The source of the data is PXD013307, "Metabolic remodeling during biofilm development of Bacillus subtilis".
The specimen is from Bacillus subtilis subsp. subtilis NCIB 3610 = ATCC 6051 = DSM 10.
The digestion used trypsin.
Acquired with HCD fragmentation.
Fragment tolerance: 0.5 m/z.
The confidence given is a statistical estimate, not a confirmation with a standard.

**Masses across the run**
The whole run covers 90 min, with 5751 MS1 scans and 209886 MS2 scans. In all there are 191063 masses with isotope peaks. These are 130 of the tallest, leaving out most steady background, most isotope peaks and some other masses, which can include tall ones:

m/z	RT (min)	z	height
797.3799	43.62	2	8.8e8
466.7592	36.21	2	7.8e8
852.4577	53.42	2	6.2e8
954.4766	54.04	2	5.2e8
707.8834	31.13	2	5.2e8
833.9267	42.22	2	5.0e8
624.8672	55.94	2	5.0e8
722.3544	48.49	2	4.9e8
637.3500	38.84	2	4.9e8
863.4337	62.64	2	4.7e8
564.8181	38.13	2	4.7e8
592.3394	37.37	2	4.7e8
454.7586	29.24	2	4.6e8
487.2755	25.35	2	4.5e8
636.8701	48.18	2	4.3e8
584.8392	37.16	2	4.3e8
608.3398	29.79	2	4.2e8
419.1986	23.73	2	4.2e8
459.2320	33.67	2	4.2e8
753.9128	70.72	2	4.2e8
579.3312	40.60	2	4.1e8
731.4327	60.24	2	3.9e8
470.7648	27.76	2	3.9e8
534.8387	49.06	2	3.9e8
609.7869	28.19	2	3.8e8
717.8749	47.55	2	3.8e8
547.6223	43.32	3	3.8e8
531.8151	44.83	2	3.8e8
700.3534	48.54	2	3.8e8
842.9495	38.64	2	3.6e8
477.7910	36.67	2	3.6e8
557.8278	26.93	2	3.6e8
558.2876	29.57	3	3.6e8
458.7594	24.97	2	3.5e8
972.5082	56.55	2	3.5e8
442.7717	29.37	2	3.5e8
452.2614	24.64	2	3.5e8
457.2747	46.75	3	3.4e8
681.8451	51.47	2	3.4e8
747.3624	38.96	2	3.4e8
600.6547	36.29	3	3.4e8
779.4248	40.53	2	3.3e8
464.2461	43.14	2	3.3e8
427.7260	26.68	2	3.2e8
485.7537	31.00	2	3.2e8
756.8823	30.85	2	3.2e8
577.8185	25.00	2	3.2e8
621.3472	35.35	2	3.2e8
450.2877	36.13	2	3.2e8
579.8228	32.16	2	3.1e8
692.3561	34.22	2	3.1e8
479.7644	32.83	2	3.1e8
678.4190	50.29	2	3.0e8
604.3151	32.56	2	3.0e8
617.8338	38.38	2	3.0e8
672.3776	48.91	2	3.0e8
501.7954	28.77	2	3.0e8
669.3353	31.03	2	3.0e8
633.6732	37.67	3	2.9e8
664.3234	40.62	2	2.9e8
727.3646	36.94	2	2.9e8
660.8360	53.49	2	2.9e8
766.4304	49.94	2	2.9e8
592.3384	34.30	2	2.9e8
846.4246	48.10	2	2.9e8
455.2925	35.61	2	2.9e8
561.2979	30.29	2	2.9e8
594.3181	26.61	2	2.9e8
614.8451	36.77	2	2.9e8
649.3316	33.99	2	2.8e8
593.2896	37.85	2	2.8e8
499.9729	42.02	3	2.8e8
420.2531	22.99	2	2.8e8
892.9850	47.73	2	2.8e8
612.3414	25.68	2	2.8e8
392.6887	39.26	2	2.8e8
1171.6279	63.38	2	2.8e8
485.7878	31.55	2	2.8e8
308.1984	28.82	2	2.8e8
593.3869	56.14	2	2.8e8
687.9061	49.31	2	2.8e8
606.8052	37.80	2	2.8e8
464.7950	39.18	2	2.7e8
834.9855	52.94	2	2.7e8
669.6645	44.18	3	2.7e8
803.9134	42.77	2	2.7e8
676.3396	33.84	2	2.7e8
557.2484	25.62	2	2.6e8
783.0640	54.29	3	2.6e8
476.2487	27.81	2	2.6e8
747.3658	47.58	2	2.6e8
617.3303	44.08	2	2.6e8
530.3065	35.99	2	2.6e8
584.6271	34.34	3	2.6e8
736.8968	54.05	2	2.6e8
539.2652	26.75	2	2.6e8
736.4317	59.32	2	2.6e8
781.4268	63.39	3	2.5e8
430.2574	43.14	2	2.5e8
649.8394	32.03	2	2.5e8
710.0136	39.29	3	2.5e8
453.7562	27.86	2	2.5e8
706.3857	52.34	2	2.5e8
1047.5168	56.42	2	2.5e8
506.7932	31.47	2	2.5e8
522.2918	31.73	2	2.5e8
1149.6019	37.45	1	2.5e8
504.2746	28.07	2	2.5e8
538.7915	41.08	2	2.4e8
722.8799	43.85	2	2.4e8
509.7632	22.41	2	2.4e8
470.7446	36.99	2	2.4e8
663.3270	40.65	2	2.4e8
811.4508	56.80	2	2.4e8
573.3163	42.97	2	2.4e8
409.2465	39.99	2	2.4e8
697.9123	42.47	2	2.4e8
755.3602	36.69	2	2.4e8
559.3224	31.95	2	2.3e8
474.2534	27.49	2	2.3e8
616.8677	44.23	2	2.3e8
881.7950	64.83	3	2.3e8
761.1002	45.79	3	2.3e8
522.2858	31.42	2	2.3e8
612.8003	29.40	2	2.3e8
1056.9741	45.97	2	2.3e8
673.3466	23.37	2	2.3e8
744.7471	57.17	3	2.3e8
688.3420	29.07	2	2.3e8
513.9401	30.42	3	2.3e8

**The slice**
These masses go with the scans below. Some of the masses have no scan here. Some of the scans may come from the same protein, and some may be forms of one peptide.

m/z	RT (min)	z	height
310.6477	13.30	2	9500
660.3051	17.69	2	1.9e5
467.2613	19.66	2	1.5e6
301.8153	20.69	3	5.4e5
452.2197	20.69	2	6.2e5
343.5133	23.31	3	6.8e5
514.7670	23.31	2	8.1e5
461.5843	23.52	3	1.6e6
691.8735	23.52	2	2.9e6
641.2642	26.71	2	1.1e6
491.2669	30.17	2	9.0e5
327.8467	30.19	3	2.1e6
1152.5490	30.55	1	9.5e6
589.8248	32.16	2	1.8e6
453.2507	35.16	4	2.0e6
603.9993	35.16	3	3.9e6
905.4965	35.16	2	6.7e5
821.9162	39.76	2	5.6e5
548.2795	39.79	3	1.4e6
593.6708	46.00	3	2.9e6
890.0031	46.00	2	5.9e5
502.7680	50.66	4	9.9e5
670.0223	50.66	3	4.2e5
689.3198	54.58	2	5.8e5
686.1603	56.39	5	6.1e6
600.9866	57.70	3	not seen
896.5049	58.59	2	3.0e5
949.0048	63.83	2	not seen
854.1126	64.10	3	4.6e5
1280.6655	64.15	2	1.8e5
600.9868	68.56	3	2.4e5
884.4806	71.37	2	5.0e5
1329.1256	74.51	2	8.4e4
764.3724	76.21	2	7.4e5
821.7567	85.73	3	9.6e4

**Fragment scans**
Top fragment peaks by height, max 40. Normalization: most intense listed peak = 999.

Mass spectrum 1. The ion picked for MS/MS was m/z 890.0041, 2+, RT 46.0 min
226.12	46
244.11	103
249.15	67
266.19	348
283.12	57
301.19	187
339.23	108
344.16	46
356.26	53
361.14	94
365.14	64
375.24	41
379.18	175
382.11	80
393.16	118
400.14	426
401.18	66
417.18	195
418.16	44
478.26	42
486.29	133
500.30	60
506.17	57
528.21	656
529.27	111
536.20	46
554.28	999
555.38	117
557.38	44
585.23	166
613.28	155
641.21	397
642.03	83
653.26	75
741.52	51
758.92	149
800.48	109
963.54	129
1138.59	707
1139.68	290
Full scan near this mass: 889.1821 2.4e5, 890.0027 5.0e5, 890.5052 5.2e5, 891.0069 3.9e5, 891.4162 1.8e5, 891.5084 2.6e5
Leading candidate: YVHQIPLQFVPGVGPK [secure]
From: Uncharacterized protein YqxK (yqxK, P38423)
Annotation:
mz,ion
226.12,y2-H2O
244.11,y2
283.12,y3-H2O
301.19,y3
382.11,b3-H2O
400.14,b3 or y4
500.30,a4
528.21,b4
529.27,b4 iso1
536.20,y6-H2O
554.28,y6
555.38,y6 iso1
613.28,a5
641.21,b5
642.03,b5 iso1
653.26,y7
758.92,y14++
800.48,y8
1138.59,y11
1139.68,y11 iso1

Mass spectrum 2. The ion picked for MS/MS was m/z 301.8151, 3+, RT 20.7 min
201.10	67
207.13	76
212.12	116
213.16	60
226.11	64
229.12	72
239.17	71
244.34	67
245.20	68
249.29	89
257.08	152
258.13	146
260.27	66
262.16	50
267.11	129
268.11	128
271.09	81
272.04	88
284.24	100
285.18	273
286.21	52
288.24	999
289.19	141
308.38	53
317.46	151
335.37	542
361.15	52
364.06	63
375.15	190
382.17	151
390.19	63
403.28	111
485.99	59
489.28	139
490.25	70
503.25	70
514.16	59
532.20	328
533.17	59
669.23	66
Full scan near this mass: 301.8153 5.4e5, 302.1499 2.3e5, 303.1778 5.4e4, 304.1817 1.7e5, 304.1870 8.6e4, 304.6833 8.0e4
Leading candidate: SFHEDLR [probable]
From: RNA polymerase sigma-B factor (sigB, P06574)
Annotation:
mz,ion
207.13,a2
267.11,y4++ or y6-H2O+++
288.24,y2
335.37,y5++
403.28,y3
532.20,y4
533.17,y4 iso1
669.23,y5

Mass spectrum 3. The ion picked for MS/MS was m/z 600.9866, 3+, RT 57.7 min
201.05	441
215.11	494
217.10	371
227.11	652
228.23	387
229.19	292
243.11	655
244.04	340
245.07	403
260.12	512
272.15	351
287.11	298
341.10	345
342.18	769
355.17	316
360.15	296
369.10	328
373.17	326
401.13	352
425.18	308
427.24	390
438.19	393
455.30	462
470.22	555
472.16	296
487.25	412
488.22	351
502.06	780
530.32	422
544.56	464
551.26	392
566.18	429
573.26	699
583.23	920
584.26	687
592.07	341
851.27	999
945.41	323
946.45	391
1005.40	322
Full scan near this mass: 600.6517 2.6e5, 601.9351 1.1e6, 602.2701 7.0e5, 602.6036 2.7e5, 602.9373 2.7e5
Leading candidate: ISIDDAVSENGVLPLMK [uncertain]
From: DNA wielding protein (SC09_Contig19orf00081, A0A0D1JED5), if the peptide is right
Annotation:
mz,ion
201.05,b2
260.12,y2-H2O
373.17,y3-H2O
401.13,b8++
470.22,y4-H2O
544.56,y10++
551.26,b11++

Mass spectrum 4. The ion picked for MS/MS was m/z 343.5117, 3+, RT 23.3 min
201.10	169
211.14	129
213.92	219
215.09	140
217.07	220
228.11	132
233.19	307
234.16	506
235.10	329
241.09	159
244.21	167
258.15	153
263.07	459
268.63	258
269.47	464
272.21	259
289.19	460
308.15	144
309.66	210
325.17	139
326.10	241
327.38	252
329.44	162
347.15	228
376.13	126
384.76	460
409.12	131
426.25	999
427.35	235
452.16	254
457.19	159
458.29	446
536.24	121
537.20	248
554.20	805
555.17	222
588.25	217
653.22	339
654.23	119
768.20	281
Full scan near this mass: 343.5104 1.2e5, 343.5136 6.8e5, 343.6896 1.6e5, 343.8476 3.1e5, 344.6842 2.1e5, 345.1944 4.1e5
Leading candidate: LFDVQHNR [probable]
From: Uncharacterized protein YpzJ (ypzJ, C0H447)
Annotation:
mz,ion
233.19,a2
289.19,y2
327.38,y5++
376.13,b3
384.76,y6++
409.12,y3-NH3
426.25,y3
427.35,y3 iso1
457.19,b4-H2O
458.29,y7++
554.20,y4
555.17,y4 iso1
653.22,y5
654.23,y5 iso1
768.20,y6

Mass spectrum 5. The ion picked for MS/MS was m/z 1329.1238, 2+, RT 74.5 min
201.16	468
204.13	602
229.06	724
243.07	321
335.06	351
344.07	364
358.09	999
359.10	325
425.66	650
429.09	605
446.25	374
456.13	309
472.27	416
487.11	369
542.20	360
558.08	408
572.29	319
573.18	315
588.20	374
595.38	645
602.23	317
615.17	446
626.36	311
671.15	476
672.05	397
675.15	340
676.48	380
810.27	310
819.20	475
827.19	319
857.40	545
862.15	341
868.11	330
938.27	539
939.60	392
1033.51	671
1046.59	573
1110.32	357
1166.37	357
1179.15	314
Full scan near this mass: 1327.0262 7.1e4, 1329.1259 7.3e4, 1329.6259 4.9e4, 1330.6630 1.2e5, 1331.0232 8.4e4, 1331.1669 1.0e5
Leading candidate: VEEIAEFLDVSEEEVLETMEMGK picked at isotope +1 [probable]
From: RNA polymerase sigma-B factor (sigB, P06574)
Annotation:
mz,ion
201.16,a2
204.13,y2
229.06,b2
335.06,y3
358.09,b3
359.10,b3 iso1
542.20,b5
595.38,y5
671.15,b6
938.27,y8
1046.59,b9
1166.37,y10

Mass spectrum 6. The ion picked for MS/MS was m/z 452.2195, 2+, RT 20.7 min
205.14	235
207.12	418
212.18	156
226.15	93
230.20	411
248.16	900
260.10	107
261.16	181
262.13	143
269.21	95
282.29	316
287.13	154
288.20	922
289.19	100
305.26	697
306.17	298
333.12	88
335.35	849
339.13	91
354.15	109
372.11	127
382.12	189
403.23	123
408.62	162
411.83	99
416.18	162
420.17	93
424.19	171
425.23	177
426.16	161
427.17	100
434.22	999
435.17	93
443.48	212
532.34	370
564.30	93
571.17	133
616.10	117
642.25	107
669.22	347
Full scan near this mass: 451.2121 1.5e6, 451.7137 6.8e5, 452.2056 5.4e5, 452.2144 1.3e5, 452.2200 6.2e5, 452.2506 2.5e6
The same neutral mass as scan 2, at another charge and at about the same time. The peaks in common include scan 2's y2, y3, y4, y5 and y5++.
Leading candidate: SFHEDLR [secure]
From: RNA polymerase sigma-B factor (sigB, P06574)
Annotation:
mz,ion
207.12,a2
288.20,y2
335.35,y5++
354.15,b3-H2O
372.11,b3
403.23,y3
443.48,precursor-H2O++
532.34,y4
616.10,b5
669.22,y5

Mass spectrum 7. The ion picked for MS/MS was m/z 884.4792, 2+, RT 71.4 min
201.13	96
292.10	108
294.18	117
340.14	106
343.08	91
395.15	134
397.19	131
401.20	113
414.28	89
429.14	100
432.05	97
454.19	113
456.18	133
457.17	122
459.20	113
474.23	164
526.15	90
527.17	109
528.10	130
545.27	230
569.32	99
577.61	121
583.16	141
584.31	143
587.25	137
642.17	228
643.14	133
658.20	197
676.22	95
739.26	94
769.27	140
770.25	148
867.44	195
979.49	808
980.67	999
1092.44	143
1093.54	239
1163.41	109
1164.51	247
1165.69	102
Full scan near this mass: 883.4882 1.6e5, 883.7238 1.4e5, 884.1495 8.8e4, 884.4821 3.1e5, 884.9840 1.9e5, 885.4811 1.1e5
Leading candidate: LSFGSLAIPIWGMTFK [secure]
From: Uncharacterized protein YqfD (yqfD, P54469)
Annotation:
mz,ion
201.13,b2
294.18,y2
395.15,y3
474.23,b5-H2O
526.15,y4
583.16,y5
587.25,b6-H2O
658.20,b7-H2O
676.22,b7
769.27,y6
979.49,y8
1092.44,y9
1163.41,y10

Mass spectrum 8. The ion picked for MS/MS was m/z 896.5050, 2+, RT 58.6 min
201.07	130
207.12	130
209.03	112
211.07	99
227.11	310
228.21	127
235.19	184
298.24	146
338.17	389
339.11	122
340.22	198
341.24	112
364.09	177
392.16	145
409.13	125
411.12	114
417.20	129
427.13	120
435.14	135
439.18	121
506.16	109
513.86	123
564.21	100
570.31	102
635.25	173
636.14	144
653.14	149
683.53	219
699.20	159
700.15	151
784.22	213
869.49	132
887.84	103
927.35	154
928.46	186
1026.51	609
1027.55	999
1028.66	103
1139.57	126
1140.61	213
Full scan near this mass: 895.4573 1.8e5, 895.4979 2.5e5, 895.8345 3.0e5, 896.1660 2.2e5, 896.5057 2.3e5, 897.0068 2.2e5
Leading candidate: SFEAFAIPTIIGEIKR [probable]
From: RNA polymerase sigma-B factor (sigB, P06574)
Annotation:
mz,ion
207.12,a2
235.19,b2
364.09,b3
417.20,b4-H2O
435.14,b4
513.86,y9++
564.21,b5-H2O
570.31,y10++
635.25,b6-H2O
653.14,b6
1026.51,y9
1139.57,y10

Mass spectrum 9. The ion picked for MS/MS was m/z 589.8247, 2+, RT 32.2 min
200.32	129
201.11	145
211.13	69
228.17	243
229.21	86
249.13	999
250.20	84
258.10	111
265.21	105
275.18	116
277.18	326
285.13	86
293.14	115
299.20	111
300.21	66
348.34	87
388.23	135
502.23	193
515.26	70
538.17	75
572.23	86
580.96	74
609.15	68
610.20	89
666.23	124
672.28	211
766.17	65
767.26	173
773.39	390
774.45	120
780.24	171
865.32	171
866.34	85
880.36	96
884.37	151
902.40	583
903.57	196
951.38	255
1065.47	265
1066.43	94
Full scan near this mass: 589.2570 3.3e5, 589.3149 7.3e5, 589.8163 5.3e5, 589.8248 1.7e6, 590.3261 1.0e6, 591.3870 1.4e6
Leading candidate: IYETGLNLQK [secure]
From: Uncharacterized protein YqxK (yqxK, P38423)
Annotation:
mz,ion
249.13,a2
258.10,y2-NH3
275.18,y2
277.18,b2
388.23,y3
502.23,y4
580.96,precursor-H2O++
672.28,y6
773.39,y7
774.45,y7 iso1
902.40,y8
903.57,y8 iso1
1065.47,y9
1066.43,y9 iso1

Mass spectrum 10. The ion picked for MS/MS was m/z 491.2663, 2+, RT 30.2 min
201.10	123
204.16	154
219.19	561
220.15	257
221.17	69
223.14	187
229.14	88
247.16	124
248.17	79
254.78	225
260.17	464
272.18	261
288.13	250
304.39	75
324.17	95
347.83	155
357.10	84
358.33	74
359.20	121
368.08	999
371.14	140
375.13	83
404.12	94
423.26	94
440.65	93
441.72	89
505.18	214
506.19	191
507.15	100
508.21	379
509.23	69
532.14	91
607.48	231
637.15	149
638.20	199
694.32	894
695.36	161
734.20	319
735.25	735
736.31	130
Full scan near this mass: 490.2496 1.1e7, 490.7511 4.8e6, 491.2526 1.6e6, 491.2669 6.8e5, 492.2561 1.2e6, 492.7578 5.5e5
Leading candidate: TWSVHVPR [secure]
From: RNA polymerase sigma-B factor (sigB, P06574)
Annotation:
mz,ion
254.78,y4++
260.17,a2
272.18,y2
288.13,b2
304.39,y5++
347.83,y6++
357.10,b3-H2O
371.14,y3
375.13,b3
508.21,y4
509.23,y4 iso1
607.48,y5
694.32,y6
695.36,y6 iso1

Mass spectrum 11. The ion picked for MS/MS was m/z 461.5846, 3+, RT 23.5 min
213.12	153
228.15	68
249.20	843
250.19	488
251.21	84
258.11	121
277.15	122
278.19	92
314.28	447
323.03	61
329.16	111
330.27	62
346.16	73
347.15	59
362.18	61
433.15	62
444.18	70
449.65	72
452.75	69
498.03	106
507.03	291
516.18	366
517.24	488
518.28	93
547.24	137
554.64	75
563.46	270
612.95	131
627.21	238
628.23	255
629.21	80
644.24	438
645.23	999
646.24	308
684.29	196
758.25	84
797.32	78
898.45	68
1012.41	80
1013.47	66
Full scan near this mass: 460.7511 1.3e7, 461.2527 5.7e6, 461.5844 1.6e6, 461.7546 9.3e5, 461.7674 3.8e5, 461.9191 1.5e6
Leading candidate: SAVINTLHNASQK [secure]
From: tRNA N6-adenosine threonylcarbamoyltransferase (tsaD, O05518)
Annotation:
mz,ion
258.11,b3
362.18,y3
433.15,y4
449.65,y8++
507.03,y9++
547.24,y5
563.46,y10++
612.95,y11++
684.29,y6
797.32,y7
898.45,y8
1012.41,y9

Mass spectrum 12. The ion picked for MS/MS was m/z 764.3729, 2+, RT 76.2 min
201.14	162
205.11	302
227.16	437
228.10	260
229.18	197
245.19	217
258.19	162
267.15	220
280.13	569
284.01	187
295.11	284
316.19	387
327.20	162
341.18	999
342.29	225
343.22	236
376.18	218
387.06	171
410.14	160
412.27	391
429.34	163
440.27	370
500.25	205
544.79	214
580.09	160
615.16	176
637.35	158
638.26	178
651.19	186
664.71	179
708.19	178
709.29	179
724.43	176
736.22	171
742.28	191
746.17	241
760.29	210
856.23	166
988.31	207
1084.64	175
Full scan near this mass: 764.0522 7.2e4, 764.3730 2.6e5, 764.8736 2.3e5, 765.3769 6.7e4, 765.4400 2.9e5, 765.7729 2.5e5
Leading candidate: ESSTAGNILDLFFGG [uncertain]
From: Uncharacterized protein YpzJ (ypzJ, C0H447), if the peptide is right
Annotation:
mz,ion
280.13,y3
387.06,b4-H2O
637.35,y6-H2O
742.28,b8-H2O
760.29,b8
856.23,b9-NH3
988.31,b10

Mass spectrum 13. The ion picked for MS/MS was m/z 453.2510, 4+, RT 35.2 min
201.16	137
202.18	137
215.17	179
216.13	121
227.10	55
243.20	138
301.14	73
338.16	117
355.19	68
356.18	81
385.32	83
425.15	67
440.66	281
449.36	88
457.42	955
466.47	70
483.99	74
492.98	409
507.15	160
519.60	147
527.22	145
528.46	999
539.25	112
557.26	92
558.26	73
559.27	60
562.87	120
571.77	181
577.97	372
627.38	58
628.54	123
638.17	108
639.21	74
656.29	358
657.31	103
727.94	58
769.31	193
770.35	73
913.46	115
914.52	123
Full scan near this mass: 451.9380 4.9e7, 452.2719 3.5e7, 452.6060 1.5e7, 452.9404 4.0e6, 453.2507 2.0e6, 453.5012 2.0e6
Leading candidate: EIISNVVASQIESHKR [secure]
From: tRNA N6-adenosine threonylcarbamoyltransferase (tsaD, O05518)
Annotation:
mz,ion
215.17,a2
243.20,b2
338.16,b3-H2O
356.18,b3
385.32,y6++
425.15,b4-H2O
457.42,b9++
492.98,y8++
527.22,y4
528.46,y9++
539.25,b5-H2O
557.26,b5
577.97,y10++ or b11++
627.38,y11++
656.29,y5 or b6
727.94,y13++
769.31,y6
770.35,y6 iso1
913.46,b9

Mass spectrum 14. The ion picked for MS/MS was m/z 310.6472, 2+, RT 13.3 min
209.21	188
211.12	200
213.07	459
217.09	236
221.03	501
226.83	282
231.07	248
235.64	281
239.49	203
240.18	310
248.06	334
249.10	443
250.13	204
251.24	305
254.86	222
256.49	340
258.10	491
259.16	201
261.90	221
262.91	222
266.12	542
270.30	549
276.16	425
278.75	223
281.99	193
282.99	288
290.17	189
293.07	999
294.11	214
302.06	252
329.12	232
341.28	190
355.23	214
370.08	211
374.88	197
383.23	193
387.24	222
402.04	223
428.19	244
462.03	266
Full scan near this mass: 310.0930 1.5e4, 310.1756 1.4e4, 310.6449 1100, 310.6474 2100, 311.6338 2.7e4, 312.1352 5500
Leading candidate: not identified

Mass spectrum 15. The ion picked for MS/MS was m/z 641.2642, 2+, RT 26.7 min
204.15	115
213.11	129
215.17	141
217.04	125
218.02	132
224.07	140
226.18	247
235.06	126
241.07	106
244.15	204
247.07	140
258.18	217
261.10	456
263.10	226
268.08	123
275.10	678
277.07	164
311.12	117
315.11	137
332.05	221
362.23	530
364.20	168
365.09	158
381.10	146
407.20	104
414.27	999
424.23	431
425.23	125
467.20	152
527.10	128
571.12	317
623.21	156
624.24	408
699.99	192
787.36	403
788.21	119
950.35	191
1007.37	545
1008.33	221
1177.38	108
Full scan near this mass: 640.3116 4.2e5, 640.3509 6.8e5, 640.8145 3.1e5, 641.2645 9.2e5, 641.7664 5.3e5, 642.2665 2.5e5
Leading candidate: NC(cam)GYSEFYNK [secure]
From: Uncharacterized protein YpzJ (ypzJ, C0H447)
Annotation:
mz,ion
244.15,y2-NH3
247.07,a2
261.10,y2
275.10,b2
315.11,b3-NH3
332.05,b3
407.20,y3-NH3
424.23,y3
425.23,y3 iso1
571.12,y4
787.36,y6
788.21,y6 iso1
950.35,y7
1007.37,y8
1008.33,y8 iso1

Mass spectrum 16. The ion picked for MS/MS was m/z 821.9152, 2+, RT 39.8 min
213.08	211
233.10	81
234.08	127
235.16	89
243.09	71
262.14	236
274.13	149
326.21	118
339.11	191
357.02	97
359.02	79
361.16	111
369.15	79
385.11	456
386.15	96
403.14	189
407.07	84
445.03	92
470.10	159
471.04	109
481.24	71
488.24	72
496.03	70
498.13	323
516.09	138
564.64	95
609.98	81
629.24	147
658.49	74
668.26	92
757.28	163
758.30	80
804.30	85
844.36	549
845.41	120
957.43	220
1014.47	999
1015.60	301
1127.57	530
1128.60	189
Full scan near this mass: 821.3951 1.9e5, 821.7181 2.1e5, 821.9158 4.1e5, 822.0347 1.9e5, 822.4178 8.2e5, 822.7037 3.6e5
Leading candidate: ETGDILGISQMHVSR [secure]
From: RNA polymerase sigma-B factor (sigB, P06574)
Annotation:
mz,ion
213.08,b2-H2O
262.14,y2
361.16,y3
385.11,b4-H2O
386.15,b4-H2O iso1
403.14,b4
481.24,y4-NH3
488.24,a5
498.13,y4 or b5-H2O
516.09,b5
629.24,y5 or b6
668.26,b7-H2O
757.28,y6
758.30,y6 iso1
844.36,y7
845.41,y7 iso1
957.43,y8
1014.47,y9
1015.60,y9 iso1
1127.57,y10
1128.60,y10 iso1

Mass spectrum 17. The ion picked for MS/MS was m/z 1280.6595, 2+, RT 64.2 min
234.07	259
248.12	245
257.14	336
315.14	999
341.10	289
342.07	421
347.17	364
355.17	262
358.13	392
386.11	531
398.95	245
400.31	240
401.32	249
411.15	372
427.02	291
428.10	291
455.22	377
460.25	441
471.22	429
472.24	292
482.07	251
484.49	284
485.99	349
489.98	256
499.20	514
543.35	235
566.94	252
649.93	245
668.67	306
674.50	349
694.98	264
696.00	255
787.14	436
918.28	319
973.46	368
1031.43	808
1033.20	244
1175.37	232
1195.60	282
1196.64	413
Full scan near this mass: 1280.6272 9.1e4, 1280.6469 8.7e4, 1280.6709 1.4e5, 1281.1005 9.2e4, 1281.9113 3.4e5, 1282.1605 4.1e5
Leading candidate: GQEIAPEDLSASFQNSVIDVLVTK [probable]
From: tRNA N6-adenosine threonylcarbamoyltransferase (tsaD, O05518)
Annotation:
mz,ion
248.12,y2
315.14,b3
347.17,y3
400.31,a4
411.15,b4-NH3
428.10,b4
460.25,y4
471.22,a5
482.07,b5-NH3
499.20,b5
674.50,y6
973.46,y9
1031.43,y19++

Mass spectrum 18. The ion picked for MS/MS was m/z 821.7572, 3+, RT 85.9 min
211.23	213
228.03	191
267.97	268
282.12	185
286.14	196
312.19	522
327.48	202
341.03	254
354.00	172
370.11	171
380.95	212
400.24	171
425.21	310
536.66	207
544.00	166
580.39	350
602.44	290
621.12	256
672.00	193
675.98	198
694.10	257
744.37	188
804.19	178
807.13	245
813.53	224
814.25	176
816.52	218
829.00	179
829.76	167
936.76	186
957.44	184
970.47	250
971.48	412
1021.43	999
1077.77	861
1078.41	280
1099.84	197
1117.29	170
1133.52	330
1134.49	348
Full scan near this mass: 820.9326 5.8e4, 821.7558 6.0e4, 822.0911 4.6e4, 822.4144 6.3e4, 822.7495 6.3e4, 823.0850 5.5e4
Leading candidate: no confident match

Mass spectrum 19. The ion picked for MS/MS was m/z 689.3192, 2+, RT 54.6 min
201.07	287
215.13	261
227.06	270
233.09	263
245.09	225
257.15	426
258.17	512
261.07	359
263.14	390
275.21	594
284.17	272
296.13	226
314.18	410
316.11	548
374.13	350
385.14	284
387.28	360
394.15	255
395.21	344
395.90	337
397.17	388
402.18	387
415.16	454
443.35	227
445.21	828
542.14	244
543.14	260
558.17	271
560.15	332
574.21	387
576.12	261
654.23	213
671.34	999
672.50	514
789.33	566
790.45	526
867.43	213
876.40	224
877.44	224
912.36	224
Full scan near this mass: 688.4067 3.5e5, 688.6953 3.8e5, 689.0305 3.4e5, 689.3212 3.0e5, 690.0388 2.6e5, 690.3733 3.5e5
Leading candidate: EALIEDPSMELM [probable]
From: RNA polymerase sigma-B factor (sigB, P06574)
Annotation:
mz,ion
201.07,b2
245.09,y2-H2O
263.14,y2
296.13,b3-H2O
314.18,b3
671.34,b6
672.50,b6 iso1

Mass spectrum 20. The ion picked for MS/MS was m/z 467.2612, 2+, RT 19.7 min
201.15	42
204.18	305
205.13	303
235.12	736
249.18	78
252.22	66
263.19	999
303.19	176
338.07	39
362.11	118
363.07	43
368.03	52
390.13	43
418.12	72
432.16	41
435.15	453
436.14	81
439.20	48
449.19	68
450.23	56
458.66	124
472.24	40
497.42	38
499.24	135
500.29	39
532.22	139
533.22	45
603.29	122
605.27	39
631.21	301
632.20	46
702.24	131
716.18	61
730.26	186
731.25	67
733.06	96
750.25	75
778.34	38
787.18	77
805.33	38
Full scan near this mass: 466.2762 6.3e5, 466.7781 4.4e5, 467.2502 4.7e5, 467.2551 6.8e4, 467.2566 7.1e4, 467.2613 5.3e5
Leading candidate: RYDPVVGK [secure]
From: RNA polymerase sigma-B factor (sigB, P06574)
Annotation:
mz,ion
204.18,y2
303.19,y3
418.12,b3-NH3
435.15,b3
436.14,b3 iso1
499.24,y5
500.29,y5 iso1
532.22,b4
533.22,b4 iso1
603.29,a5
631.21,b5
632.20,b5 iso1
702.24,a6
730.26,b6
731.25,b6 iso1

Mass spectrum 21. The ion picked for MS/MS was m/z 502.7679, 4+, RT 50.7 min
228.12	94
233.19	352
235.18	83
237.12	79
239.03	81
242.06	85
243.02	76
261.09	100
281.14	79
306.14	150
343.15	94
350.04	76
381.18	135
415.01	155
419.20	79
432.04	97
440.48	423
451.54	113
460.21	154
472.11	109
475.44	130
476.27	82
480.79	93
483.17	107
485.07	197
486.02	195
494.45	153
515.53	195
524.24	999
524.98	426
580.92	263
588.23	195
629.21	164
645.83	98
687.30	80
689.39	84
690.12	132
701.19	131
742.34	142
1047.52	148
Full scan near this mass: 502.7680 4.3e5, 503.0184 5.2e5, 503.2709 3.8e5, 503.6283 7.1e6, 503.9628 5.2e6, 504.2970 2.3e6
Leading candidate: VQDMGGLFIPAHIFTPHK [secure]
From: Uncharacterized protein YqxK (yqxK, P38423)
Annotation:
mz,ion
228.12,b2
343.15,b3
350.04,y9+++
381.18,y3
440.48,y7++
524.24,y9++
580.92,y10++
588.23,b6
629.21,y5
701.19,b7
742.34,y6
1047.52,y9

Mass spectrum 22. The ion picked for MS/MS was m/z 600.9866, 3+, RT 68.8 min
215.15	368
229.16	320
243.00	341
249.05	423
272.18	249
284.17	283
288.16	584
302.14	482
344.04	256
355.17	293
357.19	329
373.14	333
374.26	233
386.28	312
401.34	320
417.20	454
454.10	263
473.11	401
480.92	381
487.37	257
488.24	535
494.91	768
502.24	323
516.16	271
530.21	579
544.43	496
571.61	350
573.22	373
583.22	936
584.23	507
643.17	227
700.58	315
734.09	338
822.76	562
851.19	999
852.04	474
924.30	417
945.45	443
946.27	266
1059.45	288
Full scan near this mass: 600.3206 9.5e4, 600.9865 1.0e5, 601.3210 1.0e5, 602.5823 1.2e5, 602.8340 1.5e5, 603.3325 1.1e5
Leading candidate: VGDEVEIIGLQEENKK picked at isotope +1 [favoured]
From: Elongation factor Tu (tuf, P33166), if the peptide is right
Annotation:
mz,ion
272.18,b3
401.34,b4
473.11,y8++
530.21,y9++
700.58,y12++
822.76,y14++
851.19,y15++
945.45,y8
946.27,y8 iso1

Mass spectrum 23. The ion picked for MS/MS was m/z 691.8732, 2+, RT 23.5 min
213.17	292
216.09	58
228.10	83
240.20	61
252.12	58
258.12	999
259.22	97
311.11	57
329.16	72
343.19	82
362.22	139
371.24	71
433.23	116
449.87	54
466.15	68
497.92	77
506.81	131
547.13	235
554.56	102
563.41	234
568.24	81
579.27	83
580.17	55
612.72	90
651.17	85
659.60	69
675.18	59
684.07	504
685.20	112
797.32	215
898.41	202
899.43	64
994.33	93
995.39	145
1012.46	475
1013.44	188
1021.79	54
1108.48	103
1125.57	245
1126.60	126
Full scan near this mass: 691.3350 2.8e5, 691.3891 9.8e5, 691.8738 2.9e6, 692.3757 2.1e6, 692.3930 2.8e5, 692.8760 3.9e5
The same neutral mass as scan 11, at another charge and at about the same time. Shared peaks include scan 11's y5, y7, y8, y8++, y9, y9++, y10++ and y11++.
Leading candidate: SAVINTLHNASQK [secure]
From: tRNA N6-adenosine threonylcarbamoyltransferase (tsaD, O05518)
Annotation:
mz,ion
240.20,b3-H2O
258.12,b3
343.19,a4
362.22,y3
371.24,b4
433.23,y4
449.87,y8++
497.92,y9-H2O++
506.81,y9++
547.13,y5
563.41,y10++
568.24,b6-H2O
612.72,y11++
797.32,y7
898.41,y8
899.43,y8 iso1
995.39,y9-NH3
1012.46,y9
1013.44,y9 iso1
1108.48,b11
1125.57,y10
1126.60,y10 iso1

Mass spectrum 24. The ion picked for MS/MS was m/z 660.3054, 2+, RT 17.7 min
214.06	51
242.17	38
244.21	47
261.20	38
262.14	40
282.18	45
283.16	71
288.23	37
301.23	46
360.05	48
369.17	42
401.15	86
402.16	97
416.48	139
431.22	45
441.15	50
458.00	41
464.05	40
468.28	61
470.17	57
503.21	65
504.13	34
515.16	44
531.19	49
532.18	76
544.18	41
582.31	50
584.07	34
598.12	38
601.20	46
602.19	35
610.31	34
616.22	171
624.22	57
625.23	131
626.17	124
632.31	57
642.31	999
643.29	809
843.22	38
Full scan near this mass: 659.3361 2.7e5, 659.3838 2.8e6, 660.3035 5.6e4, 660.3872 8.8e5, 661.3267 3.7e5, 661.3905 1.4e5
Leading candidate: no reliable match

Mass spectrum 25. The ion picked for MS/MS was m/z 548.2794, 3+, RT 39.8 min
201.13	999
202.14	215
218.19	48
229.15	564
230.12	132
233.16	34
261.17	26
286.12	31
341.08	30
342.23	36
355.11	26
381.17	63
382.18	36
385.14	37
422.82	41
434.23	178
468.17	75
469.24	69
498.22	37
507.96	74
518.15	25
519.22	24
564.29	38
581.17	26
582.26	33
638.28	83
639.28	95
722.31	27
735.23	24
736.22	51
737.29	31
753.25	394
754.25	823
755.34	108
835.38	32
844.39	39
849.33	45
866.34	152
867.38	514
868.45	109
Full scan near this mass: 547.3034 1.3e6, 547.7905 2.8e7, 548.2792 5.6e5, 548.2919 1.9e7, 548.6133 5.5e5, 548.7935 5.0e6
Leading candidate: ETGDILGISQMHVSR [probable]
From: RNA polymerase sigma-B factor (sigB, P06574)
Annotation:
mz,ion
385.14,b4-H2O
422.82,y7++
844.39,y7

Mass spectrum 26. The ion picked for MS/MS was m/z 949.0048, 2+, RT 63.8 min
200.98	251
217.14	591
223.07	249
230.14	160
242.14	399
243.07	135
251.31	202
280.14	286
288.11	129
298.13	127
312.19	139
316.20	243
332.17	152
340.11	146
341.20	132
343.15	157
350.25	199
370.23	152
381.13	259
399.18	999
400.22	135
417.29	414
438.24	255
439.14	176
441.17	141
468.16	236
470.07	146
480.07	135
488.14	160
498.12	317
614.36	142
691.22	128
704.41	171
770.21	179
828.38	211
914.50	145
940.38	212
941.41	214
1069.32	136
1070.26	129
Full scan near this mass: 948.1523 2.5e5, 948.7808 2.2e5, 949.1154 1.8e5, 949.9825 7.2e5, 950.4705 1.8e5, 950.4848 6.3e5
Leading candidate: SEVTVPLETLFNVYTGK [probable]
From: Uncharacterized protein YqfD (yqfD, P54469)
Annotation:
mz,ion
217.14,b2
288.11,a3 or y3-NH3
298.13,b3-H2O
316.20,b3
399.18,b4-H2O
400.22,b4-H2O iso1
417.29,b4
468.16,y4
488.14,a5
498.12,b5-H2O
828.38,y7
941.41,y8

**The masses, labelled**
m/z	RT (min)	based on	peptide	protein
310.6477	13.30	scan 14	no label	-
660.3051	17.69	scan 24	no label	-
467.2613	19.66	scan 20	RYDPVVGK	sigB
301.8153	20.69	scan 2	SFHEDLR	sigB
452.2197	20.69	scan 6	SFHEDLR	sigB
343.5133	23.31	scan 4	LFDVQHNR	ypzJ
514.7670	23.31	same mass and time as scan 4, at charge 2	LFDVQHNR	ypzJ
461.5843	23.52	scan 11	SAVINTLHNASQK	tsaD
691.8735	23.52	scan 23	SAVINTLHNASQK	tsaD
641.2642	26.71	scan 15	NC(cam)GYSEFYNK	ypzJ
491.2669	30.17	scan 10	TWSVHVPR	sigB
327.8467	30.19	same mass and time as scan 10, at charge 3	TWSVHVPR	sigB
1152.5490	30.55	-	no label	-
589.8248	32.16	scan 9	IYETGLNLQK	yqxK
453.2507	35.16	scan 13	EIISNVVASQIESHKR	tsaD
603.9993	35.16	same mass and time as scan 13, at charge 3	EIISNVVASQIESHKR	tsaD
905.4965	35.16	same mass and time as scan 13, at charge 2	EIISNVVASQIESHKR	tsaD
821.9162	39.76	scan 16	ETGDILGISQMHVSR	sigB
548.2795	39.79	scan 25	ETGDILGISQMHVSR	sigB
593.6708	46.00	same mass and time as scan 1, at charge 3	YVHQIPLQFVPGVGPK	yqxK
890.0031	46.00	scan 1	YVHQIPLQFVPGVGPK	yqxK
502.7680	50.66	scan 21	VQDMGGLFIPAHIFTPHK	yqxK
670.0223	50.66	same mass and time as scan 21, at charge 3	VQDMGGLFIPAHIFTPHK	yqxK
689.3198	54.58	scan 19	EALIEDPSMELM	sigB
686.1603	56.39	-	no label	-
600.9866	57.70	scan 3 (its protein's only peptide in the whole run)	ISIDDAVSENGVLPLMK (uncertain)	DNA wielding protein (A0A0D1JED5), if the peptide is right (rests on one peptide)
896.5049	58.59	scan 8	SFEAFAIPTIIGEIKR	sigB
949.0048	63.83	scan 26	SEVTVPLETLFNVYTGK	yqfD
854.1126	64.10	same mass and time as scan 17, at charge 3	GQEIAPEDLSASFQNSVIDVLVTK	tsaD
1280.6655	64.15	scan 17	GQEIAPEDLSASFQNSVIDVLVTK	tsaD
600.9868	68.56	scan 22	VGDEVEIIGLQEENKK picked at isotope +1 (uncertain)	tuf, if the peptide is right
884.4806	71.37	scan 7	LSFGSLAIPIWGMTFK	yqfD
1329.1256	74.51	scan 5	VEEIAEFLDVSEEEVLETMEMGK picked at isotope +1	sigB
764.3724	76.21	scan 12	ESSTAGNILDLFFGG (uncertain)	ypzJ, if the peptide is right
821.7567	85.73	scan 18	no label	-

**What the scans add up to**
- Scans 1, 9 and 21: 3 peptides of Uncharacterized protein YqxK (yqxK, P38423). These scans cover residues 135-144, 146-163 and 313-328 of its 387 residues.
- Scans 2, 5, 6, 8, 10, 16, 19, 20 and 25: 7 peptides of RNA polymerase sigma-B factor (sigB, P06574). These scans cover residues 54-60, 73-96, 102-109, 135-157, 226-240 and 251-262 of its 262 residues.
- Scans 4 and 15: 2 peptides of Uncharacterized protein YpzJ (ypzJ, C0H447). These scans cover residues 29-36 and 44-53 of its 68 residues. Scan 12 may belong here too.
- Scans 7 and 26: 2 peptides of Uncharacterized protein YqfD (yqfD, P54469). These scans cover residues 252-268 and 275-290 of its 398 residues.
- Scans 11, 13, 17 and 23: 3 peptides of tRNA N6-adenosine threonylcarbamoyltransferase (tsaD, O05518). These scans cover residues 29-44 and 220-256 of its 346 residues.